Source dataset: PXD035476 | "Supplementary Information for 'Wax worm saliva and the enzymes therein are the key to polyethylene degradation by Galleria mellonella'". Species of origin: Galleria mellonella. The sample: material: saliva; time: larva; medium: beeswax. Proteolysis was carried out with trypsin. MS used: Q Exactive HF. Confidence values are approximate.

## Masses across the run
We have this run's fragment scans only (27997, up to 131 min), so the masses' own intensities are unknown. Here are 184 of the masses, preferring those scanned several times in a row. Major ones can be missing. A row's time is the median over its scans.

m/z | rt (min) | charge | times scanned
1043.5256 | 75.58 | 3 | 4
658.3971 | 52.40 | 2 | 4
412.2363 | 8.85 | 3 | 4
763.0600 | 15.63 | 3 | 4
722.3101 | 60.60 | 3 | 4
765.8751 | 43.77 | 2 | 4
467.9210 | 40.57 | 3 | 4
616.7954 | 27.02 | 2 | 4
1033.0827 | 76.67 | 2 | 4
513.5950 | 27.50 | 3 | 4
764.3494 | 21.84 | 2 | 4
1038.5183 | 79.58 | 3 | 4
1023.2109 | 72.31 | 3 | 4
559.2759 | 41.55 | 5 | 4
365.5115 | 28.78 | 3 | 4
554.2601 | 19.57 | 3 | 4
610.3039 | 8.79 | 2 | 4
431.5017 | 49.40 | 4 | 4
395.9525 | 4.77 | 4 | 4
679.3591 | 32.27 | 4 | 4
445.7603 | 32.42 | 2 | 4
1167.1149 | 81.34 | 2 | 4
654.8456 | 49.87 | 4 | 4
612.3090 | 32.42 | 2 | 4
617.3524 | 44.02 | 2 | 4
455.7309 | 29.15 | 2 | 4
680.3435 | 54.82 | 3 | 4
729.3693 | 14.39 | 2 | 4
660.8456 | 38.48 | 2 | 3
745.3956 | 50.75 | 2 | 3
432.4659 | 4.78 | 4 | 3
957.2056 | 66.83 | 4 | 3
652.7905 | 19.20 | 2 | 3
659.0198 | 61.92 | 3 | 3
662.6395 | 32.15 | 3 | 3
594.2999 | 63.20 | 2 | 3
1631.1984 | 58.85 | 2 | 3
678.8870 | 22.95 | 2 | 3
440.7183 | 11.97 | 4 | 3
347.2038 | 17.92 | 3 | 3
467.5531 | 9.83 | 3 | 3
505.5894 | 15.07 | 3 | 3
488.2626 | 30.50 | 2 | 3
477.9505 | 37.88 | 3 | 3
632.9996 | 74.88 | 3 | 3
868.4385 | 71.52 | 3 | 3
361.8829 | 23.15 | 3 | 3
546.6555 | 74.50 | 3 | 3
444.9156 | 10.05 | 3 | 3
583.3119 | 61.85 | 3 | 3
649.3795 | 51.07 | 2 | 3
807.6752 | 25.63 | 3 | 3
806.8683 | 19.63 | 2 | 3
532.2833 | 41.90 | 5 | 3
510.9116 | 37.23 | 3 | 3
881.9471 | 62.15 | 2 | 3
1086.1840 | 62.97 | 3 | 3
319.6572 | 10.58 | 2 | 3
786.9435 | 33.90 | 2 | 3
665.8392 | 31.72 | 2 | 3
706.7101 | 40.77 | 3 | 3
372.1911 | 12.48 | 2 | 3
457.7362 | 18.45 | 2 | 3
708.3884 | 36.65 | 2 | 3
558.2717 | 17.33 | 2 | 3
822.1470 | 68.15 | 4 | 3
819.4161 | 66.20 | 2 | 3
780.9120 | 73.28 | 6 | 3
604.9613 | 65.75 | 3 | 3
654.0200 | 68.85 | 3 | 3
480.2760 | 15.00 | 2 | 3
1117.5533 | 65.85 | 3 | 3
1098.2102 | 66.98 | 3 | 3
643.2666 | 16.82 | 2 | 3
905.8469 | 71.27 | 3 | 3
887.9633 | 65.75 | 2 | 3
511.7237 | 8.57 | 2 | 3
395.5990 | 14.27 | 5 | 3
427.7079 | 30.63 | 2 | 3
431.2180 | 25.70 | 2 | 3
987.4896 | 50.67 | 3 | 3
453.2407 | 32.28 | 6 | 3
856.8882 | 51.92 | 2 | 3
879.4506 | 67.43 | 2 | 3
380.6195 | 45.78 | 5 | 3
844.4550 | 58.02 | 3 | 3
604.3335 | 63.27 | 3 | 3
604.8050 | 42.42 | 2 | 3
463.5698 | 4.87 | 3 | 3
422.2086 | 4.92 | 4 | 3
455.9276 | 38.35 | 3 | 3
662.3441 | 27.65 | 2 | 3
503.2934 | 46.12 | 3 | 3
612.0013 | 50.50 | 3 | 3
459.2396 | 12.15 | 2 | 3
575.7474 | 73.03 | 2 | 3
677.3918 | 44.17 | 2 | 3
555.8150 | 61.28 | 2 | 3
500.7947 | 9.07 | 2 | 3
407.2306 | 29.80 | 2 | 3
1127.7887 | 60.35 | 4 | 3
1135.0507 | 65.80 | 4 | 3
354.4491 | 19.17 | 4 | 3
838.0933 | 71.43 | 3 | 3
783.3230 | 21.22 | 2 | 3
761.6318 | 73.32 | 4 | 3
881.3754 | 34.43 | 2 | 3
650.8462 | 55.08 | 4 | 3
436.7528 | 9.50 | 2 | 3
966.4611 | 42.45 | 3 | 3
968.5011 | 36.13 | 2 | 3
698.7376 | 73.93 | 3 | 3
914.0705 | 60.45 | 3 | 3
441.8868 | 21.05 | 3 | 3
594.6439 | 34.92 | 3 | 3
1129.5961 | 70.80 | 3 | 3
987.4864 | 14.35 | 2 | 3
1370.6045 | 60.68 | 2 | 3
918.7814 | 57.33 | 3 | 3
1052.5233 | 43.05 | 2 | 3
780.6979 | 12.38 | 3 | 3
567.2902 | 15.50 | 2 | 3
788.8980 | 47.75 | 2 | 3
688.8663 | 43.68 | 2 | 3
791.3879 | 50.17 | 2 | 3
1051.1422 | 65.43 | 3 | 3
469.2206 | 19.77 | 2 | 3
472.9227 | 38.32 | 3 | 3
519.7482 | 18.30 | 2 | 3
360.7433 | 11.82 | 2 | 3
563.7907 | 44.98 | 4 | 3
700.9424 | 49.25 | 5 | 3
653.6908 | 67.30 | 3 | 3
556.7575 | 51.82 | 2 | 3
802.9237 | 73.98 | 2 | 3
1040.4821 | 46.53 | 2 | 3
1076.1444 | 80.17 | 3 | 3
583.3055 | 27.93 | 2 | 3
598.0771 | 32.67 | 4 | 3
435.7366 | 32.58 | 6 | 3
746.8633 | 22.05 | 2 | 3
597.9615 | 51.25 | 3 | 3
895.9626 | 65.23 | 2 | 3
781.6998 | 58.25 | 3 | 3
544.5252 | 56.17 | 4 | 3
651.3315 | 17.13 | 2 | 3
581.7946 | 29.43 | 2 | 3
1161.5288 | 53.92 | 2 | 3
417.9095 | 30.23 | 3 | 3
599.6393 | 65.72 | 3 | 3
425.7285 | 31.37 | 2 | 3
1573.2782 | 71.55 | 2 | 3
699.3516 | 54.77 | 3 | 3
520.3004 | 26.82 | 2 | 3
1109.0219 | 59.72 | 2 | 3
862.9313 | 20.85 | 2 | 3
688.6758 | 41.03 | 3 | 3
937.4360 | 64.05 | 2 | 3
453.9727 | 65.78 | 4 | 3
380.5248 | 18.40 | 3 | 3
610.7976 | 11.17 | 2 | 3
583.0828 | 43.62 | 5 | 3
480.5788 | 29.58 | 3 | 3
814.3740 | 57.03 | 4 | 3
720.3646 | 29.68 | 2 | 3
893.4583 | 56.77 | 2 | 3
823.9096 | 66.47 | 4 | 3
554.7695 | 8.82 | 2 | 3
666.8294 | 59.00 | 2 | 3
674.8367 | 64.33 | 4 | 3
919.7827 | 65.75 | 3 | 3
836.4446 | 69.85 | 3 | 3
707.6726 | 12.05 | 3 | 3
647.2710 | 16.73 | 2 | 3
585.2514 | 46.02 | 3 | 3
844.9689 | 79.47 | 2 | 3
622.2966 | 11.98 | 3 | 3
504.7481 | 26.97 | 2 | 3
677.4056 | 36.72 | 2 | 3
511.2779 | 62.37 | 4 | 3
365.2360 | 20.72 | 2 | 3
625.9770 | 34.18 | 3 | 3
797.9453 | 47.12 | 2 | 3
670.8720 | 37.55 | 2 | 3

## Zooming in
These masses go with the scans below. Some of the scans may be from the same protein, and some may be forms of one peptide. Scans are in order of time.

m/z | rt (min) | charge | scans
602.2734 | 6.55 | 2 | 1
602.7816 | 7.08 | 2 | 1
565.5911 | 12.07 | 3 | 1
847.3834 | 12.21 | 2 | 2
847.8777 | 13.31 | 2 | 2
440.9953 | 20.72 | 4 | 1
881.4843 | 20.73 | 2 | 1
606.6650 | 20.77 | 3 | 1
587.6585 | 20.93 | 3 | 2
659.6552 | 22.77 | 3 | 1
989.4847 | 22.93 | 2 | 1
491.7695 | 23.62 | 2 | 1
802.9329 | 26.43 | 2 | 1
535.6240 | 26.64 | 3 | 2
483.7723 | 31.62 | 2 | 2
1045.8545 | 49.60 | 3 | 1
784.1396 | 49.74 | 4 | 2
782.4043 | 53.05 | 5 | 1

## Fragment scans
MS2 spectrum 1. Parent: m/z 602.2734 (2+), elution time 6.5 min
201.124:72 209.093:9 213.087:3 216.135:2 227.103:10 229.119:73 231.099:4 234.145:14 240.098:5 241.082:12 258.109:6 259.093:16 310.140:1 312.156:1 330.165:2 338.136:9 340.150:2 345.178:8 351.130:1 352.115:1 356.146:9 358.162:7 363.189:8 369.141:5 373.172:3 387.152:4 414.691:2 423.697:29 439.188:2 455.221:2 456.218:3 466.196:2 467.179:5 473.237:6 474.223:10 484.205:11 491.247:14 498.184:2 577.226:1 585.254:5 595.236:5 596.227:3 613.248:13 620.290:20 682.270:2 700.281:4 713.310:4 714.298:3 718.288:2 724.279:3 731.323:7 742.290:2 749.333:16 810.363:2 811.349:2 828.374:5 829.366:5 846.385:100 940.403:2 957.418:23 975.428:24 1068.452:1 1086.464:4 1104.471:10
Fragment annotation:
y2 +SK	234.145
y3 +E	363.189
y4 +Q	491.247
y5 +E	620.290
y6 +E	749.333
y7 +P	846.385
y7 2+	423.697
y8 +E	975.428
y9 +E	1104.471
b2 +VE	229.119
b3 +E	358.162
y2-H2O	216.135
y3-H2O	345.178
y4-H2O	473.237
y4-NH3	474.223
y6-H2O	731.323
y7-H2O	828.374
y7-NH3	829.366
y7-H2O 2+	414.691
y8-H2O	957.418
y9-H2O	1086.464
b3-H2O	340.150
a2	201.124
a3	330.165
EP-H2O internal	209.093
EP internal	227.103
EE-CO internal	231.099
EQ-H2O internal	240.098
EE-H2O internal	241.082
EQ internal	258.109
EE internal	259.093
EEP-H2O internal	338.136
EEP internal	356.146
EEQ-H2O internal	369.141
EEQ internal	387.152
PEEQ internal	484.205
PEEQE internal	613.248
PEEQES internal	700.281
Best match: VEEPEEQESK
Probability: 0.99

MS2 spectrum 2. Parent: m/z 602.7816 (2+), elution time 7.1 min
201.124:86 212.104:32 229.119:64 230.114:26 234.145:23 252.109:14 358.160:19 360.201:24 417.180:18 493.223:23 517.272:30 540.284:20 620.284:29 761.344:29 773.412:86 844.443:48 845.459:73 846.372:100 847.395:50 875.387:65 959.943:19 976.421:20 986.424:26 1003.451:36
Fragment annotation:
y2 +SK	234.145
y5 +EQE	620.284
y7 +PE	846.372
b2 +VE	229.119
b3 +E	358.160
a2	201.124
Best match: VEEPEEQESK at M+1
Probability: 0.45

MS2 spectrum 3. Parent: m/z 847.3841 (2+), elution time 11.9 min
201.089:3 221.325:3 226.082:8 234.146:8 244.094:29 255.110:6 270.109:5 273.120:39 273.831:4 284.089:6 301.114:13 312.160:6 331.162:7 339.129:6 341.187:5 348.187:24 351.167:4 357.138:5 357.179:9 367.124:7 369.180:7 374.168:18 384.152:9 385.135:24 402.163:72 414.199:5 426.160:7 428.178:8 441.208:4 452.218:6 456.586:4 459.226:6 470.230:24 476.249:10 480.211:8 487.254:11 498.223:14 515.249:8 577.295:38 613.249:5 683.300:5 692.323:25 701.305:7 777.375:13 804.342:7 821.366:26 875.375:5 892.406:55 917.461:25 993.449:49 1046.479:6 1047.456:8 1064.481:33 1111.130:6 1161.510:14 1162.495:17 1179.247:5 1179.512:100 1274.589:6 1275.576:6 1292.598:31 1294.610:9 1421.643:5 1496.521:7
Fragment annotation:
y2 +SK	234.146
y3 +N	348.187
y4 +Q	476.249
y5 +T	577.295
y6 +D	692.323
y7 +E	821.366
y8 +A	892.406
y9 +T	993.449
y10 +A	1064.481
y11 +D	1179.512
y12 +I	1292.598
y13 +E	1421.643
b3 +TGN	273.120
b4 +E	402.163
b5 +I	515.249
b7 +DA	701.305
y3-NH3	331.162
y4-NH3	459.226
y7-NH3	804.342
y8-NH3	875.375
y10-H2O	1046.479
y10-NH3	1047.456
y11-H2O	1161.510
y11-NH3	1162.495
y12-H2O	1274.589
y12-NH3	1275.576
b3-H2O	255.110
b4-H2O	384.152
b4-NH3	385.135
b5-NH3	498.223
b6-NH3	613.249
b7-H2O	683.300
a4	374.168
a5	487.254
AE internal	201.089
NE-H2O internal	226.082
NE internal	244.094
GNE internal	301.114
NEI internal	357.179
GNEI internal	414.199
Best match: TGNEIDATAEDTQNSK
Probability: 0.99

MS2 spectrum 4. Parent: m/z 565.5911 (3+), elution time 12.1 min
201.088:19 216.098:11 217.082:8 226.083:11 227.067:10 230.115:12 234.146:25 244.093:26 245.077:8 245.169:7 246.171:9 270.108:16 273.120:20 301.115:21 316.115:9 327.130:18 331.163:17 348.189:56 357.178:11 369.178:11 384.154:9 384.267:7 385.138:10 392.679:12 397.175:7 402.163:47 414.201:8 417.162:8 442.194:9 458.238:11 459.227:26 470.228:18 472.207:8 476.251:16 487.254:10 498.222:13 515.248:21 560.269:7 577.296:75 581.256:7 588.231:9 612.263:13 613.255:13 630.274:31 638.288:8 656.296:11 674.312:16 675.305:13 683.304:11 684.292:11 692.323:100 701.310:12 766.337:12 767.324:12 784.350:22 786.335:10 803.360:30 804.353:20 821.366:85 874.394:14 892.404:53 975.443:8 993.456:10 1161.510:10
Fragment annotation:
y2 +SK	234.146
y3 +N	348.189
y4 +Q	476.251
y5 +T	577.296
y6 +D	692.323
y7 +E	821.366
y8 +A	892.404
y9 +T	993.456
b3 +TGN	273.120
b4 +E	402.163
b5 +I	515.248
b6 +D	630.274
b7 +A	701.310
y3-NH3	331.163
y4-H2O	458.238
y4-NH3 2+	230.115
y5-NH3	560.269
y6-H2O	674.312
y7-H2O	803.360
y8-H2O	874.394
y9-H2O	975.443
y11-H2O	1161.510
y11-H2O 2+	581.256
y12-NH3 2+	638.288
b4-H2O	384.154
b4-NH3	385.138
b5-NH3	498.222
b6-H2O	612.263
b6-NH3	613.255
b7-H2O	683.304
b7-NH3	684.292
b8-H2O	784.350
a5	487.254
AE internal	201.088
NE-CO internal	216.098
DT internal	217.082
NE-H2O internal	226.083
ED-H2O internal	227.067
NE internal	244.093
ED internal	245.077
GNE internal	301.115
AED internal	316.115
NEI internal	357.178
GNEI internal	414.201
TAED internal	417.162
NEID internal	472.207
Best match: TGNEIDATAEDTQNSK at M+1
Probability: 0.99

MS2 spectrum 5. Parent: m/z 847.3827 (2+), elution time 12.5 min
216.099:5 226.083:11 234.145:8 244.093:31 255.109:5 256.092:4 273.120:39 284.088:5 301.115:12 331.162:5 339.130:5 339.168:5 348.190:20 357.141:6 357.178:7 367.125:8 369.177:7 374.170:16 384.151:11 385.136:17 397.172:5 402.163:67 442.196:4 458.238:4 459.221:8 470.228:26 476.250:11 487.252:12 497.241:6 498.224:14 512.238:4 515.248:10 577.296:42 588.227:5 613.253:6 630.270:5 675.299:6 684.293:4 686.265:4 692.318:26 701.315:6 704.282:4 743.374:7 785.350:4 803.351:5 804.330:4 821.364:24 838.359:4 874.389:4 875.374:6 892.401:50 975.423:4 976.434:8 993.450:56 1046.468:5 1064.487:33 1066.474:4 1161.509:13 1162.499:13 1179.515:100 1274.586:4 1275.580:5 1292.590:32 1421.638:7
The same precursor as scan 3. Recurring here: scan 3's y6, y7, y8, y9, y10, y11, y12 and y13.
Fragment annotation:
y2 +SK	234.145
y3 +N	348.190
y4 +Q	476.250
y5 +T	577.296
y6 +D	692.318
y7 +E	821.364
y8 +A	892.401
y9 +T	993.450
y10 +A	1064.487
y11 +D	1179.515
y12 +I	1292.590
y13 +E	1421.638
b3 +TGN	273.120
b4 +E	402.163
b5 +I	515.248
b6 +D	630.270
b7 +A	701.315
y3-NH3	331.162
y4-H2O	458.238
y4-NH3	459.221
y6-NH3	675.299
y7-H2O	803.351
y7-NH3	804.330
y8-H2O	874.389
y8-NH3	875.374
y9-NH3	976.434
y10-H2O	1046.468
y11-H2O	1161.509
y11-NH3	1162.499
y12-H2O	1274.586
y12-NH3	1275.580
b3-H2O	255.109
b3-NH3	256.092
b4-H2O	384.151
b4-NH3	385.136
b5-H2O	497.241
b5-NH3	498.224
b6-NH3	613.253
b7-NH3	684.293
a4	374.170
a5	487.252
NE-CO internal	216.099
NE-H2O internal	226.083
NE internal	244.093
GNE internal	301.115
NEI-H2O internal	339.168
NEI internal	357.178
Best match: TGNEIDATAEDTQNSK
Probability: 0.99

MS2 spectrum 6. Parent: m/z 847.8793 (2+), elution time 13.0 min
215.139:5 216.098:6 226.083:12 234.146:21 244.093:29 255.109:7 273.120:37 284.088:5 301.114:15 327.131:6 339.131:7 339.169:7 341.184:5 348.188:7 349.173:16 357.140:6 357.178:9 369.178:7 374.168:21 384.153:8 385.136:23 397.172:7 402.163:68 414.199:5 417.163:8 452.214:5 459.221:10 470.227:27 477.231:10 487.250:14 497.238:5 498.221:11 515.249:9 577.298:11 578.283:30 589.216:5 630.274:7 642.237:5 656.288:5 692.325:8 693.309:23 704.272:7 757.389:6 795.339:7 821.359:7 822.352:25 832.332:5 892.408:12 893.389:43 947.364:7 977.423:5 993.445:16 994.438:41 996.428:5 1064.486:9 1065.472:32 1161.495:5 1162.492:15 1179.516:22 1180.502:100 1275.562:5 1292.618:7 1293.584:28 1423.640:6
Compared with scan 3, this peptide measures about 0.99 Da heavier. The peaks in common include scan 3's b3, b4, b5 and y2. Shifted by that mass: scan 3's y3 to 349.173, y4 to 477.231, y5 to 578.283, y6 to 693.309, y7 to 822.352.
Fragment annotation:
y2 +SK	234.146
y3 +N(+0.98)	349.173
y4 +Q	477.231
y5 +T	578.283
y6 +D	693.309
y7 +E	822.352
y8 +A	893.389
y9 +T	994.438
y10 +A	1065.472
y11 +D	1180.502
y12 +I	1293.584
b3 +TGN	273.120
b4 +E	402.163
b5 +I	515.249
b6 +D	630.274
y4-H2O	459.221
y11-H2O	1162.492
b3-H2O	255.109
b4-H2O	384.153
b4-NH3	385.136
b5-H2O	497.238
b5-NH3	498.221
a4	374.168
a5	487.250
NE-CO internal	216.098
NE-H2O internal	226.083
NE internal	244.093
GNE internal	301.114
NEI-H2O internal	339.169
NEI internal	357.178
GNEI internal	414.199
TAED internal	417.163
Best match: TGNEIDATAEDTQN(+0.98)SK
Probability: 0.80
Runners-up: TGNEIDATAEDTQ(+0.98)NSK (0.10)
Positional isomers that this scan does not fully resolve.

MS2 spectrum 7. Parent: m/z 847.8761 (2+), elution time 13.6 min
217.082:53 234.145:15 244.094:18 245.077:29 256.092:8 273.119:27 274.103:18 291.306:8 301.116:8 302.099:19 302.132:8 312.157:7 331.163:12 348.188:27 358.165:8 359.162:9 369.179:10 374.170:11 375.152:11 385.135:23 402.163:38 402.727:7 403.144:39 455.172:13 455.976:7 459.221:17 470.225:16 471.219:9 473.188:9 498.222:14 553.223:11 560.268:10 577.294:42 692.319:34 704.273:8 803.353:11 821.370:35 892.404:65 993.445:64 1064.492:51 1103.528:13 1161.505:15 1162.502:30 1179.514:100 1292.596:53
Compared with scan 3, this peptide measures about 0.98 Da heavier. The peaks in common include that scan's y5, y6, y7, y8, y9, y10, y11 and y12. Moved by the same mass: scan 3's b3 to 274.103, b4 to 403.144.
Fragment annotation:
y2 +SK	234.145
y3 +N	348.188
y5 +TQ	577.294
y6 +D	692.319
y7 +E	821.370
y8 +A	892.404
y9 +T	993.445
y10 +A	1064.492
y11 +D	1179.514
y12 +I	1292.596
b3 +TGN(+0.98)	274.103
b4 +E	403.144
b8	803.353
y3-NH3	331.163
y4-NH3	459.221
y5-NH3	560.268
y11-H2O	1161.505
y11-NH3	1162.502
b3-H2O	256.092
b4-H2O	385.135
b5-H2O	498.222
a4	375.152
DT internal	217.082
N(+0.98)E internal	245.077
GN(+0.98)E internal	302.099
TAE internal	302.132
N(+0.98)EID internal	473.188
Best match: TGN(+0.98)EIDATAEDTQNSK
Probability: 0.80
Runners-up: TGNEIDATAEDTQNSK at M+1 (0.15)
The extra dalton could be deamidation or an isotope peak.

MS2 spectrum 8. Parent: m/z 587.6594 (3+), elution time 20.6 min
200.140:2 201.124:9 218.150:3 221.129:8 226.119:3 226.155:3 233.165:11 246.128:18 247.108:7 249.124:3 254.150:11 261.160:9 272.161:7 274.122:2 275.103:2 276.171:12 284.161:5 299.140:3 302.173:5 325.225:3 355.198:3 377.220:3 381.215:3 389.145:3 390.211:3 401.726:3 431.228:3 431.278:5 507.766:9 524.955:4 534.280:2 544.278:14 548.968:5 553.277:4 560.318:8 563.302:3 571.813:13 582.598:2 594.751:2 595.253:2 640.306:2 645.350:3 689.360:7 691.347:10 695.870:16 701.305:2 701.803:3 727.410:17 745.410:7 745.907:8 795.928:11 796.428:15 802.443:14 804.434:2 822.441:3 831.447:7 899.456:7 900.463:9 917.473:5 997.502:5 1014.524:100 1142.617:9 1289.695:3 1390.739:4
Fragment annotation:
y3 +QKR	431.278
y4 +E	560.318
y5 +E	689.360
y6 +L	802.443
y6 2+	401.726
y7 +D	917.473
y8 +P	1014.524
y8 2+	507.766
y9 +K	1142.617
y9 2+	571.813
y10 +F	1289.695
y10 2+	645.350
y11 +T	1390.739
y11 2+	695.870
y12 2+ +V	745.410
y13 2+ +T	795.928
y14 2+ +A	831.447
b3 +VAT	272.161
y7-H2O	899.456
y8-NH3	997.502
y9-NH3 2+	563.302
y14-H2O 2+	822.441
b3-H2O	254.150
TV internal	201.124
TF-CO internal	221.129
KP internal	226.155
TF internal	249.124
FK internal	276.171
TVT-H2O internal	284.161
TVT internal	302.173
TFK internal	377.220
y12 2+ M+1	745.907
y13 2+ M+1	796.428
Best match: VATVTFKPDLEEQKR
Probability: 0.99

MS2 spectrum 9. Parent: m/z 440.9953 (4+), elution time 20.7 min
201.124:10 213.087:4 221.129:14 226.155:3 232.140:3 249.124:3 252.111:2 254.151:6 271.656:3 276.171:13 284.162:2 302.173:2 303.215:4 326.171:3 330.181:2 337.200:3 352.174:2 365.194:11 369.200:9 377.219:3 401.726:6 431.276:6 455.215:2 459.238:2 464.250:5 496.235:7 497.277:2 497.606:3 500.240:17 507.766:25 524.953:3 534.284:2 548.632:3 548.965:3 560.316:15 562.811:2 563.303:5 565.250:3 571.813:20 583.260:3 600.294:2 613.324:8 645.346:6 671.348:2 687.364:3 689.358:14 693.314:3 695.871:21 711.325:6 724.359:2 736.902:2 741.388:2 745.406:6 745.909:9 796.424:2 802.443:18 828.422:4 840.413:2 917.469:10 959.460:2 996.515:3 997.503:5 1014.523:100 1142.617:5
The same neutral mass as scan 8, in a different charge state and at about the same time. The peaks in common include scan 8's y7, y8, y8 2+, y9, y9 2+, y10 2+, y11 2+ and y12 2+.
Fragment annotation:
y2 +KR	303.215
y3 +Q	431.276
y4 +E	560.316
y5 +E	689.358
y6 +L	802.443
y6 2+	401.726
y7 +D	917.469
y7 2+	459.238
y8 +P	1014.523
y8 2+	507.766
y9 +K	1142.617
y9 2+	571.813
y10 2+ +F	645.346
y11 2+ +T	695.871
y11 3+	464.250
y12 2+ +V	745.406
y12 3+	497.277
y4-H2O 2+	271.656
y5-H2O	671.348
y8-H2O	996.515
y8-NH3	997.503
y9-H2O 2+	562.811
y9-NH3 2+	563.303
y11-NH3 2+	687.364
b3-H2O	254.151
TV internal	201.124
PD internal	213.087
TF-CO internal	221.129
KP internal	226.155
TF internal	249.124
FK internal	276.171
TVT-H2O internal	284.162
TVT internal	302.173
PDL internal	326.171
TFK internal	377.219
PDLE internal	455.215
y12 2+ M+1	745.909
Best match: VATVTFKPDLEEQKR
Probability: 0.99
Likely co-fragmented peptide: HGGIMSQIMHGR, 3+, precursor 441.89. Ions: y2 232.140, b3 252.111, b4 365.194, y3 369.200, b5 496.235, y4 500.240, y5 613.324, b7 711.325, y6 741.388, y8 959.460

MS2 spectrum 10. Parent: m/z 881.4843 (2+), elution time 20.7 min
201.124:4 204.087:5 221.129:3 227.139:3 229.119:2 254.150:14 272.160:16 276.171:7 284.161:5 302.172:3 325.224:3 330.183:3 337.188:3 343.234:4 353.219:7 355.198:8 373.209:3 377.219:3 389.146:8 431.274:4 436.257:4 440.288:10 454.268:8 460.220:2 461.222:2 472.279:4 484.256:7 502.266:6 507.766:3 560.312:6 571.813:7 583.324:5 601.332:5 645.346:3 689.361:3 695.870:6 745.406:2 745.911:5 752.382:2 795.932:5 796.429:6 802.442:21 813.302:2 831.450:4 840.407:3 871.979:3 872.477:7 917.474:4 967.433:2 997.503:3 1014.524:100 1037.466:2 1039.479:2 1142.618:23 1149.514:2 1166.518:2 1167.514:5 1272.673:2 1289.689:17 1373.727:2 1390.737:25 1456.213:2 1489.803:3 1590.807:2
Fragment annotation:
y3 +QKR	431.274
y4 +E	560.312
y5 +E	689.361
y6 +L	802.442
y7 +D	917.474
y8 +P	1014.524
y8 2+	507.766
y9 +K	1142.618
y9 2+	571.813
y10 +F	1289.689
y10 2+	645.346
y11 +T	1390.737
y11 2+	695.870
y12 +V	1489.803
y12 2+	745.406
y13 2+ +T	795.932
y14 2+ +A	831.450
b3 +VAT	272.160
b5 +VT	472.279
b11 2+	601.332
y8-NH3	997.503
y10-NH3	1272.673
b3-H2O	254.150
b4-H2O	353.219
b5-H2O	454.268
p-H2O 2+	871.979
p-NH3 2+	872.477
TV internal	201.124
DL internal	229.119
FK internal	276.171
TVT-H2O internal	284.161
TVT internal	302.172
ATVT internal	373.209
TFK internal	377.219
y12 2+ M+1	745.911
y13 2+ M+1	796.429
Best match: VATVTFKPDLEEQKR at M+1
Probability: 0.99

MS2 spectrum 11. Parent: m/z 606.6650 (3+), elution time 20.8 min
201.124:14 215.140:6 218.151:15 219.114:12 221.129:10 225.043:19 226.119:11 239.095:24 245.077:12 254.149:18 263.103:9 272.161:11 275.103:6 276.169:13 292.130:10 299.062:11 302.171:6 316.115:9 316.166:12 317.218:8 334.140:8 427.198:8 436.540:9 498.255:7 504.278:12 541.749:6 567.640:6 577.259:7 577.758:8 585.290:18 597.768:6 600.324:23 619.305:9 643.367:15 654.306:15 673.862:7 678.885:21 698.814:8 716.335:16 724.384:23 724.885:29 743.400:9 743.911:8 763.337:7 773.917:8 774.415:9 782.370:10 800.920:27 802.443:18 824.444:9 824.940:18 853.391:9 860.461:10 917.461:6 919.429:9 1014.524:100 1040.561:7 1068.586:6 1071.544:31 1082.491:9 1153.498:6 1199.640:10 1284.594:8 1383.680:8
Against scan 8, the neutral mass is about 57.02 Da heavier. Shared peaks include that scan's b3, y6, y7 and y8. Shifted by that mass, divided by the ion's charge: scan 8's y9 to 1199.640, y9 2+ to 600.324, y10 2+ to 673.862, y11 2+ to 724.384, y12 2+ to 773.917.
Fragment annotation:
y6	802.443
y7 +D	917.461
y8 +P	1014.524
y9 +K(+57.02)	1199.640
y9 2+	600.324
y10 2+ +F	673.862
y11 2+ +T	724.384
y12 2+ +V	773.917
y13 2+ +T	824.444
b3 +VAT	272.161
b3-H2O	254.149
TVT internal	302.171
y11 2+ M+1	724.885
y12 2+ M+1	774.415
y13 2+ M+1	824.940
Best match: VATVTFK(+57.02)PDLEEQKR
Probability: 0.75

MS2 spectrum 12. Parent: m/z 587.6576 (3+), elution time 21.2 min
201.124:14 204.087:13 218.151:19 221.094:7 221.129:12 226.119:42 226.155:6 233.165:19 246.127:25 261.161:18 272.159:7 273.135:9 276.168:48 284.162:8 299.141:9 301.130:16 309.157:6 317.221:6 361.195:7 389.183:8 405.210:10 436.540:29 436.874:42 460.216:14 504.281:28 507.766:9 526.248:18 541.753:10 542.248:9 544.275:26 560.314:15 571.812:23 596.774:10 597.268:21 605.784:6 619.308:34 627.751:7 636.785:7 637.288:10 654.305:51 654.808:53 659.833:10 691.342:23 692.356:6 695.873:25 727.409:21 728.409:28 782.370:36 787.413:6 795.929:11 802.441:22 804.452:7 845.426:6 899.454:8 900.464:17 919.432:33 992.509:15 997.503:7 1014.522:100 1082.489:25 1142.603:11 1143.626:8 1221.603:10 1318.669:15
The same neutral mass as scan 9, in a different charge state. Shared peaks include that scan's y4, y6, y8, y8 2+, y9, y9 2+ and y11 2+.
Fragment annotation:
y4	560.314
y6 +LE	802.441
y8 +PD	1014.522
y8 2+	507.766
y9 +K	1142.603
y9 2+	571.812
y11 2+ +TF	695.873
y13 2+ +TV	795.929
b3 +VAT	272.159
y7-H2O	899.454
y8-NH3	997.503
y13-NH3 2+	787.413
Best match: VATVTFKPDLEEQKR
Probability: 0.99

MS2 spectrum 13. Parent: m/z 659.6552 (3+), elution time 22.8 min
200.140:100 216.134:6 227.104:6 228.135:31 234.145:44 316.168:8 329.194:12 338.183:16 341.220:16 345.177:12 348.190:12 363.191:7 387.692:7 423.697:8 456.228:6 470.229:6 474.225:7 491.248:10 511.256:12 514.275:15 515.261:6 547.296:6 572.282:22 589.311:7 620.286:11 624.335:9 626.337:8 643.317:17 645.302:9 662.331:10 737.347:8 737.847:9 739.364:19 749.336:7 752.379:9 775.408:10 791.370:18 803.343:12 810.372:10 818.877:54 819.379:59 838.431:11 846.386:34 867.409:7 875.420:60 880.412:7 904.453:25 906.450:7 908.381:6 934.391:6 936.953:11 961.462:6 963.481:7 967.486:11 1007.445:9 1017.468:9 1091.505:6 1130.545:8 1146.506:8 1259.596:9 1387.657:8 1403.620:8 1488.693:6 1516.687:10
Relative to scan 1, the neutral mass is about 773.41 Da heavier. The peaks in common include scan 1's y2, y3, y4, y5, y6, y7 and y7 2+.
Fragment annotation:
y2 +SK	234.145
y3 +E	363.191
y4 +Q	491.248
y5 +E	620.286
y6 +E	749.336
y7 +P	846.386
y7 2+	423.697
y12 2+	737.347
y13 2+ +Y	818.877
y14 2+ +I	875.420
b2 +NL	228.135
b3 +I	341.220
y2-H2O	216.134
y3-H2O	345.177
y4-NH3	474.225
y13-NH3 2+	810.372
a2	200.140
EP internal	227.104
y12 2+ M+1	737.847
y13 2+ M+1	819.379
Best match: NLIYNRVEEPEEQESK
Probability: 0.90

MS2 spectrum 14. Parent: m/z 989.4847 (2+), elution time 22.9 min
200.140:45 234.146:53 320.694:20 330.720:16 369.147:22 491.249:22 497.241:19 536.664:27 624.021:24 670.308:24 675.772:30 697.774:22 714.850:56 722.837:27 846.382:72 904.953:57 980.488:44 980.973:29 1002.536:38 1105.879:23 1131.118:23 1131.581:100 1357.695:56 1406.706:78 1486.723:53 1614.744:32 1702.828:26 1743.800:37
Fragment annotation:
y2 +SK	234.146
y4 +QE	491.249
y7 +PEE	846.382
b8	1002.536
b9 +E	1131.581
b11 +PE	1357.695
b12 +E	1486.723
b14 +QE	1743.800
a2	200.140
Best match: NLIYNRVEEPEEQESK at M+1
Probability: 0.85

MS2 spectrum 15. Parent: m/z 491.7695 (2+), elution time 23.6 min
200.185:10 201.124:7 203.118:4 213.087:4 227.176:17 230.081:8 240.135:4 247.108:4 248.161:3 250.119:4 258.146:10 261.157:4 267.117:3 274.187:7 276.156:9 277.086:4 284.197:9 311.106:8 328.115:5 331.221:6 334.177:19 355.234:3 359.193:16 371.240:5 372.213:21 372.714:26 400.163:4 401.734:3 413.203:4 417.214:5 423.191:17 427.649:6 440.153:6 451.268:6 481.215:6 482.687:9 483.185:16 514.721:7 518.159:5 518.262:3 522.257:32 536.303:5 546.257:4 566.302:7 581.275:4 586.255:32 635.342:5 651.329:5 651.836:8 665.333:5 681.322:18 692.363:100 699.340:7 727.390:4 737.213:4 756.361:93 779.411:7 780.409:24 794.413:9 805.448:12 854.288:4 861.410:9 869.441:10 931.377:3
Fragment annotation:
y2 +EK	276.156
y3 +M(+15.99)	423.191
y4 +Y	586.255
y5 +I	699.340
y6 +G	756.361
y7 +I	869.441
b2 +LI	227.176
b3 +G	284.197
y2-H2O	258.146
y3-CH4SO	359.193
y4-CH4SO	522.257
y5-CH4SO	635.342
y6-CH4SO	692.363
y7-CH4SO	805.448
GIY internal	334.177
GIYM(+15.99) internal	481.215
Best match: LIGIYM(+15.99)EK
Probability: 0.99

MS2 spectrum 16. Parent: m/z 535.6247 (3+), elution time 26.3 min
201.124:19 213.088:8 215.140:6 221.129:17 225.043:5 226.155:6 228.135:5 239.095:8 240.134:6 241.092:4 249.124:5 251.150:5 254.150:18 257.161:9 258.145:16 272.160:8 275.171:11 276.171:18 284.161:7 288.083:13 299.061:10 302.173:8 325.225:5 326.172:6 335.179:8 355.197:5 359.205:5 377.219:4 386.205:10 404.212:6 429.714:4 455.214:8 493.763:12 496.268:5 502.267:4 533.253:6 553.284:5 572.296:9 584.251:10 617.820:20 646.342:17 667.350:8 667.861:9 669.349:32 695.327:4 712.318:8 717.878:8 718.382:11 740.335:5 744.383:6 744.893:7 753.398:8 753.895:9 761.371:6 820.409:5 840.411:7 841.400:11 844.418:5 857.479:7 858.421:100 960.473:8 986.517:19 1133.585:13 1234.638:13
Relative to scan 12, this peptide measures about 156.10 Da lighter. Recurring here: that scan's b3. Moved by the same mass, divided by the ion's charge: that scan's y4 to 404.212 (y3 here), y6 to 646.342 (y5 here), y8 to 858.421 (y7 here), y8 2+ to 429.714 (y7 2+ here), y9 to 986.517 (y8 here).
Fragment annotation:
y2 +QK	275.171
y3 +E	404.212
y4 +E	533.253
y5 +L	646.342
y6 +D	761.371
y7 +P	858.421
y7 2+	429.714
y8 +K	986.517
y8 2+	493.763
y9 +F	1133.585
y10 +T	1234.638
y10 2+	617.820
y11 2+ +V	667.350
y12 2+ +T	717.878
y13 2+ +A	753.398
b3 +VAT	272.160
y2-H2O	257.161
y2-NH3	258.145
y3-H2O	386.205
y7-H2O	840.411
y7-NH3	841.400
b3-H2O	254.150
TV internal	201.124
PD internal	213.088
TF-CO internal	221.129
KP internal	226.155
TF internal	249.124
FK internal	276.171
TVT-H2O internal	284.161
TVT internal	302.173
PDL internal	326.172
TFK-H2O internal	359.205
TFK internal	377.219
PDLE internal	455.214
PDLEEQ internal	712.318
y12 2+ M+1	718.382
y13 2+ M+1	753.895
Best match: VATVTFKPDLEEQK
Probability: 0.99

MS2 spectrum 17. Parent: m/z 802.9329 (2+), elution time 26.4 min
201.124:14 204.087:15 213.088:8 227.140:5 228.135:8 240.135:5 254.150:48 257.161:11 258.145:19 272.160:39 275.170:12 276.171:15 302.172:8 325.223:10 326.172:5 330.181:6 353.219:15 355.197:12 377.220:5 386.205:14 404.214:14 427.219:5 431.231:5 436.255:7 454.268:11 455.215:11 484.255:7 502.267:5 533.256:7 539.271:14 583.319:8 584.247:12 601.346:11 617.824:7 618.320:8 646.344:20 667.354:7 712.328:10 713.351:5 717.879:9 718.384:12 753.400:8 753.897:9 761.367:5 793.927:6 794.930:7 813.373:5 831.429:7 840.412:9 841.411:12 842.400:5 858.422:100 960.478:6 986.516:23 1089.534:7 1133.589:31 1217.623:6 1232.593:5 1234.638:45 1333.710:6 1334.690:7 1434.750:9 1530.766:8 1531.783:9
The same neutral mass as scan 16, in a different charge state and at about the same time. Recurring here: that scan's y7, y8, y9, y10, y10 2+, y11 2+, y12 2+ and y13 2+.
Fragment annotation:
y2 +QK	275.170
y3 +E	404.214
y4 +E	533.256
y5 +L	646.344
y6 +D	761.367
y7 +P	858.422
y8 +K	986.516
y9 +F	1133.589
y10 +T	1234.638
y10 2+	617.824
y11 +V	1333.710
y11 2+	667.354
y12 +T	1434.750
y12 2+	717.879
y13 2+ +A	753.400
b3 +VAT	272.160
y2-H2O	257.161
y2-NH3	258.145
y3-H2O	386.205
y7-H2O	840.412
y10-NH3	1217.623
b3-H2O	254.150
b4-H2O	353.219
b5-H2O	454.268
p-H2O 2+	793.927
TV internal	201.124
PD internal	213.088
FK internal	276.171
TVT internal	302.172
PDL internal	326.172
TFK internal	377.220
PDLE internal	455.215
y10 2+ M+1	618.320
y12 2+ M+1	718.384
y13 2+ M+1	753.897
Best match: VATVTFKPDLEEQK
Probability: 0.99

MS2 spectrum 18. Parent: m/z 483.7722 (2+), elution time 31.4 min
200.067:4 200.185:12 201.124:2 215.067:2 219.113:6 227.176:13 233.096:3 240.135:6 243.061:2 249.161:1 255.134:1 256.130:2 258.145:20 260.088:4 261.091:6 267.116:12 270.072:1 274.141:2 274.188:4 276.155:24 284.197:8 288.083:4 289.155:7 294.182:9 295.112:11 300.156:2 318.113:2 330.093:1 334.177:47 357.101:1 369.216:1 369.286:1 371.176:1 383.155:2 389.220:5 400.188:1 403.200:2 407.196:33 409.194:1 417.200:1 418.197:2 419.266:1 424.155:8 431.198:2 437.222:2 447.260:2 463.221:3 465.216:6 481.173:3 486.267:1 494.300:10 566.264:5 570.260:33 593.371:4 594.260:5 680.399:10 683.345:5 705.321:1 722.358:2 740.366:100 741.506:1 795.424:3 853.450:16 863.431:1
Compared with scan 15, the neutral mass is about 15.99 Da lighter. The peaks in common include that scan's b2, b3 and y2. Moved by the same mass: scan 15's y3 to 407.196, y4 to 570.260, y5 to 683.345, y6 to 740.366, y7 to 853.450.
Fragment annotation:
y2 +EK	276.155
y3 +M	407.196
y4 +Y	570.260
y5 +I	683.345
y6 +G	740.366
y7 +I	853.450
b2 +LI	227.176
b3 +G	284.197
y2-H2O	258.145
y6-H2O	722.358
ME-CO internal	233.096
ME internal	261.091
YM-CO internal	267.116
YM internal	295.112
GIY internal	334.177
YME internal	424.155
IGIY internal	447.260
GIYM internal	465.216
Best match: LIGIYMEK
Probability: 0.99

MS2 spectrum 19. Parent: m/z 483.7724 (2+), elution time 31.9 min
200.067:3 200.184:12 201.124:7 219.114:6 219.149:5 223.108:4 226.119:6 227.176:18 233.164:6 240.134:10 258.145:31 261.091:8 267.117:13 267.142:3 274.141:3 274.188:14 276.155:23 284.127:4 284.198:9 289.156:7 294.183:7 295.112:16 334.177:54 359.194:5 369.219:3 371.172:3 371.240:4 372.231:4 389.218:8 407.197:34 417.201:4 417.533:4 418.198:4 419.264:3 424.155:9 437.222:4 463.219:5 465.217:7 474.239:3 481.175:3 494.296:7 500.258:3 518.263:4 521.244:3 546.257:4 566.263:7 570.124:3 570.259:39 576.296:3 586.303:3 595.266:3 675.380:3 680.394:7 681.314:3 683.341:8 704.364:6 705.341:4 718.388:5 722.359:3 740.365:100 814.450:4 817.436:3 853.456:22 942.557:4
The same precursor as scan 18. Shared peaks include that scan's b2, b3, y2, y3, y4, y5, y6 and y7.
Fragment annotation:
y2 +EK	276.155
y3 +M	407.197
y4 +Y	570.259
y5 +I	683.341
y6 +G	740.365
y7 +I	853.456
b2 +LI	227.176
b3 +G	284.198
y2-H2O	258.145
y6-H2O	722.359
ME internal	261.091
YM-CO internal	267.117
YM internal	295.112
GIY internal	334.177
YME internal	424.155
GIYM internal	465.217
Best match: LIGIYMEK
Probability: 0.99

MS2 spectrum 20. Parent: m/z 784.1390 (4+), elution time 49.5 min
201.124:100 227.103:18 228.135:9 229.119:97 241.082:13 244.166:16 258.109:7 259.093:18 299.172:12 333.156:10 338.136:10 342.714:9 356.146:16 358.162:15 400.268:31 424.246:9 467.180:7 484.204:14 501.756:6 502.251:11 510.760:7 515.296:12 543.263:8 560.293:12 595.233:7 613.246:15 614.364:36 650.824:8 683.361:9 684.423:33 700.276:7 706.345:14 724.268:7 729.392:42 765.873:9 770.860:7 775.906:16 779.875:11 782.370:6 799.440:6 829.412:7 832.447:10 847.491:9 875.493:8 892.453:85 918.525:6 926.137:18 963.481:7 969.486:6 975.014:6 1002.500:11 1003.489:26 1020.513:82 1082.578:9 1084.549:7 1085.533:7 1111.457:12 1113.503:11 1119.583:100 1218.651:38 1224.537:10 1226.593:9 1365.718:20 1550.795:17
Fragment annotation:
y2 +PK	244.166
y3 +R	400.268
y4 +D	515.296
y5 +V	614.364
y6 +D	729.392
y7 +Y	892.453
y8 +Q	1020.513
y8 2+	510.760
y9 +V	1119.583
y9 2+	560.293
y10 +V	1218.651
y11 +F	1365.718
y11 2+	683.361
y13 +GQ	1550.795
y13 2+	775.906
y14 2+ +L	832.447
y17 2+ +DGI	975.014
y19 2+ +SK	1082.578
y24 3+	926.137
b2 +VE	229.119
b3 +E	358.162
y5-NH3 2+	299.172
y8-H2O	1002.500
y8-NH3	1003.489
y8-H2O 2+	501.756
y8-NH3 2+	502.251
a2	201.124
EP internal	227.103
VQ internal	228.135
EE-H2O internal	241.082
EQ internal	258.109
EE internal	259.093
GQF internal	333.156
EEP-H2O internal	338.136
EEP internal	356.146
PEEQ internal	484.204
PEEQE internal	613.246
PEEQES internal	700.276
Best match: VEEPEEQESKDGILGQFVVQYDVDRPK
Probability: 0.99

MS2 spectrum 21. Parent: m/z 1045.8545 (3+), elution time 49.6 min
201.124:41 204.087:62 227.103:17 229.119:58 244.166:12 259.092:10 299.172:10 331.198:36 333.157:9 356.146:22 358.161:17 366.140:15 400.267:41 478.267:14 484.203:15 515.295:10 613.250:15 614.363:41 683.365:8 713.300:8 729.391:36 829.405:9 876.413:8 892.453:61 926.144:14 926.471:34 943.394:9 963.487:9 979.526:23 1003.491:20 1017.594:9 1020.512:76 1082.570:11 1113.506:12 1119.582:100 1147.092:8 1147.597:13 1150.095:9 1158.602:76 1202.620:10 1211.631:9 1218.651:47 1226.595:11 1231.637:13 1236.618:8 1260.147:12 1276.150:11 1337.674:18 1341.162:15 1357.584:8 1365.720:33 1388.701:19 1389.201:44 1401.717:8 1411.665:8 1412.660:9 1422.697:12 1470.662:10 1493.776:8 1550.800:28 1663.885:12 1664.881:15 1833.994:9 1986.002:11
Fragment annotation:
y2 +PK	244.166
y3 +R	400.267
y4 +D	515.295
y5 +V	614.363
y6 +D	729.391
y7 +Y	892.453
y8 +Q	1020.512
y9 +V	1119.582
y10 +V	1218.651
y11 +F	1365.720
y11 2+	683.365
y12 +Q	1493.776
y13 +G	1550.800
y14 +L	1663.885
y16 +GI	1833.994
y19 2+ +SKD	1082.570
y20 2+ +E	1147.092
y24 2+	1388.701
b2 +VE	229.119
b3 +E	358.161
b6 +PEE	713.300
b12	1357.584
b13 +I	1470.662
y5-NH3 2+	299.172
y8-NH3	1003.491
y21-NH3 2+	1202.620
a2	201.124
EP internal	227.103
EE internal	259.092
GQF internal	333.157
EEP internal	356.146
PEEQ internal	484.203
PEEQE internal	613.250
y20 2+ M+1	1147.597
y24 2+ M+1	1389.201
y14 M+1	1664.881
Best match: VEEPEEQESKDGILGQFVVQYDVDRPK at M+2
Probability: 0.99

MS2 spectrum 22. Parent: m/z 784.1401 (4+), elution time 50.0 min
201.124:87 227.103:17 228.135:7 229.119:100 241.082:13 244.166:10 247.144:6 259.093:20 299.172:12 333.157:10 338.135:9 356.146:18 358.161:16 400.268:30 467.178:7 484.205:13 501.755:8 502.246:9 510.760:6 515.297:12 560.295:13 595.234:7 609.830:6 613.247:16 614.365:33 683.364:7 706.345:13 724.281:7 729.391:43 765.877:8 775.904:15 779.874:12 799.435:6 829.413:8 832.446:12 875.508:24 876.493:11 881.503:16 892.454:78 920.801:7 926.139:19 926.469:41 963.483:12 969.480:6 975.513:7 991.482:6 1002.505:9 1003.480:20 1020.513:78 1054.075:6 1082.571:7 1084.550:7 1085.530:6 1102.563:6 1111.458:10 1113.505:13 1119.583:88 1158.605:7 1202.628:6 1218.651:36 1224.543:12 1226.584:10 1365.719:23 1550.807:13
Same precursor as scan 20. Recurring here: that scan's y10, y11, y11 2+, y13, y13 2+, y14 2+, y19 2+ and y24 3+.
Fragment annotation:
y2 +PK	244.166
y3 +R	400.268
y4 +D	515.297
y5 +V	614.365
y6 +D	729.391
y7 +Y	892.454
y8 +Q	1020.513
y8 2+	510.760
y9 +V	1119.583
y9 2+	560.295
y10 +V	1218.651
y10 2+	609.830
y11 +F	1365.719
y11 2+	683.364
y13 +GQ	1550.807
y13 2+	775.904
y14 2+ +L	832.446
y19 2+	1082.571
y24 3+	926.139
b2 +VE	229.119
b3 +E	358.161
y5-NH3 2+	299.172
y8-H2O	1002.505
y8-NH3	1003.480
y8-H2O 2+	501.755
y8-NH3 2+	502.246
y9-NH3	1102.563
a2	201.124
EP internal	227.103
VQ internal	228.135
EE-H2O internal	241.082
FV internal	247.144
EE internal	259.093
GQF internal	333.157
EEP-H2O internal	338.135
EEP internal	356.146
PEEQ internal	484.205
PEEQE internal	613.247
y24 3+ M+1	926.469
Best match: VEEPEEQESKDGILGQFVVQYDVDRPK
Probability: 0.99

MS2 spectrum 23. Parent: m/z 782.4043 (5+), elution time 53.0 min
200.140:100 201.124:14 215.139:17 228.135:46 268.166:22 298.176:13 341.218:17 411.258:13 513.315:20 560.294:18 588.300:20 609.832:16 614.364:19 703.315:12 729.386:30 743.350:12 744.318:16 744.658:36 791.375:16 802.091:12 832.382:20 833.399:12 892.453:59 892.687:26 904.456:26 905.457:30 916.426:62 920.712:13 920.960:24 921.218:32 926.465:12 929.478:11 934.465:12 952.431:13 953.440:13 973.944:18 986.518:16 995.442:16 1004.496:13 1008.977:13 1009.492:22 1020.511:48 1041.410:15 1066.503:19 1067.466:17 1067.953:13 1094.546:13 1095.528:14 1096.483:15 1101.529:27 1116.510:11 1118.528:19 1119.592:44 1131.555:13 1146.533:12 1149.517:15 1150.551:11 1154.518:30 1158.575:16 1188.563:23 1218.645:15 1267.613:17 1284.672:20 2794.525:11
Fragment annotation:
y5	614.364
y6 +D	729.386
y7 +Y	892.453
y8 +Q	1020.511
y9 +V	1119.592
y9 2+	560.294
y10 +V	1218.645
y10 2+	609.832
b2 +NL	228.135
b3 +I	341.218
b29 3+	1131.555
a2	200.140
Best match: NLIYNRVEEPEEQESKDGILGQFVVQYDVDRPK at M+1
Probability: 0.70
Runners-up: NLIYN(+0.98)RVEEPEEQESKDGILGQFVVQYDVDRPK (0.15)
The extra dalton could be deamidation or an isotope peak.

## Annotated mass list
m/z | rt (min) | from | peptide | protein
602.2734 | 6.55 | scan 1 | VEEPEEQESK | Inter-alpha-trypsin inhibitor heavy chain H4-like isoform X1 (A0A6J3CFW0)
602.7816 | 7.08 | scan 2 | VEEPEEQESK at M+1 (only a guess) | Inter-alpha-trypsin inhibitor heavy chain H4-like isoform X1 (A0A6J3CFW0), if the peptide is right
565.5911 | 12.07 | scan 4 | TGNEIDATAEDTQNSK at M+1 | Inter-alpha-trypsin inhibitor heavy chain H4-like isoform X1 (A0A6J3CFW0)
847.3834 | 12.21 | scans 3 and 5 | TGNEIDATAEDTQNSK | Inter-alpha-trypsin inhibitor heavy chain H4-like isoform X1 (A0A6J3CFW0)
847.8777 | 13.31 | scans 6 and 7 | TGNEIDATAEDTQN(+0.98)SK (site uncertain) | Inter-alpha-trypsin inhibitor heavy chain H4-like isoform X1 (A0A6J3CFW0)
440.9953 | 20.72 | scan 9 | VATVTFKPDLEEQKR | Inter-alpha-trypsin inhibitor heavy chain H4-like isoform X1 (A0A6J3CFW0)
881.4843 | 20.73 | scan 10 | VATVTFKPDLEEQKR at M+1 | Inter-alpha-trypsin inhibitor heavy chain H4-like isoform X1 (A0A6J3CFW0)
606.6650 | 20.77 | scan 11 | VATVTFK(+57.02)PDLEEQKR (uncertain) | Inter-alpha-trypsin inhibitor heavy chain H4-like isoform X1 (A0A6J3CFW0), if the peptide is right
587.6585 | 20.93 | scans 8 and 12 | VATVTFKPDLEEQKR | Inter-alpha-trypsin inhibitor heavy chain H4-like isoform X1 (A0A6J3CFW0)
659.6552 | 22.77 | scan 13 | NLIYNRVEEPEEQESK | Inter-alpha-trypsin inhibitor heavy chain H4-like isoform X1 (A0A6J3CFW0)
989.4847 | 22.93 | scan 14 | NLIYNRVEEPEEQESK at M+1 | Inter-alpha-trypsin inhibitor heavy chain H4-like isoform X1 (A0A6J3CFW0)
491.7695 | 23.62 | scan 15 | LIGIYM(+15.99)EK | Inter-alpha-trypsin inhibitor heavy chain H4-like isoform X1 (A0A6J3CFW0)
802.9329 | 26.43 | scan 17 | VATVTFKPDLEEQK | Inter-alpha-trypsin inhibitor heavy chain H4-like isoform X1 (A0A6J3CFW0)
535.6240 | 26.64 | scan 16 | VATVTFKPDLEEQK | Inter-alpha-trypsin inhibitor heavy chain H4-like isoform X1 (A0A6J3CFW0)
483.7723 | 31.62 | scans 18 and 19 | LIGIYMEK | Inter-alpha-trypsin inhibitor heavy chain H4-like isoform X1 (A0A6J3CFW0)
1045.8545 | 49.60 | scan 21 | VEEPEEQESKDGILGQFVVQYDVDRPK at M+2 | Inter-alpha-trypsin inhibitor heavy chain H4-like isoform X1 (A0A6J3CFW0)
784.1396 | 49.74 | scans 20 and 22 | VEEPEEQESKDGILGQFVVQYDVDRPK | Inter-alpha-trypsin inhibitor heavy chain H4-like isoform X1 (A0A6J3CFW0)
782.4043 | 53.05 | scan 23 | NLIYNRVEEPEEQESKDGILGQFVVQYDVDRPK at M+1 (uncertain) | Inter-alpha-trypsin inhibitor heavy chain H4-like isoform X1 (A0A6J3CFW0)

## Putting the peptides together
- Scans 1, 3, 4, 5, 6, 7, 8, 9, 10, 12, 13, 14, 15, 16, 17, 18, 19, 20, 21, 22 and 23: 8 peptides of Inter-alpha-trypsin inhibitor heavy chain H4-like isoform X1 (LOC113522488, A0A6J3CFW0). These scans cover residues 223-238, 247-269 and 280-312 of its 995 residues. Scans 2 and 11 may belong here too.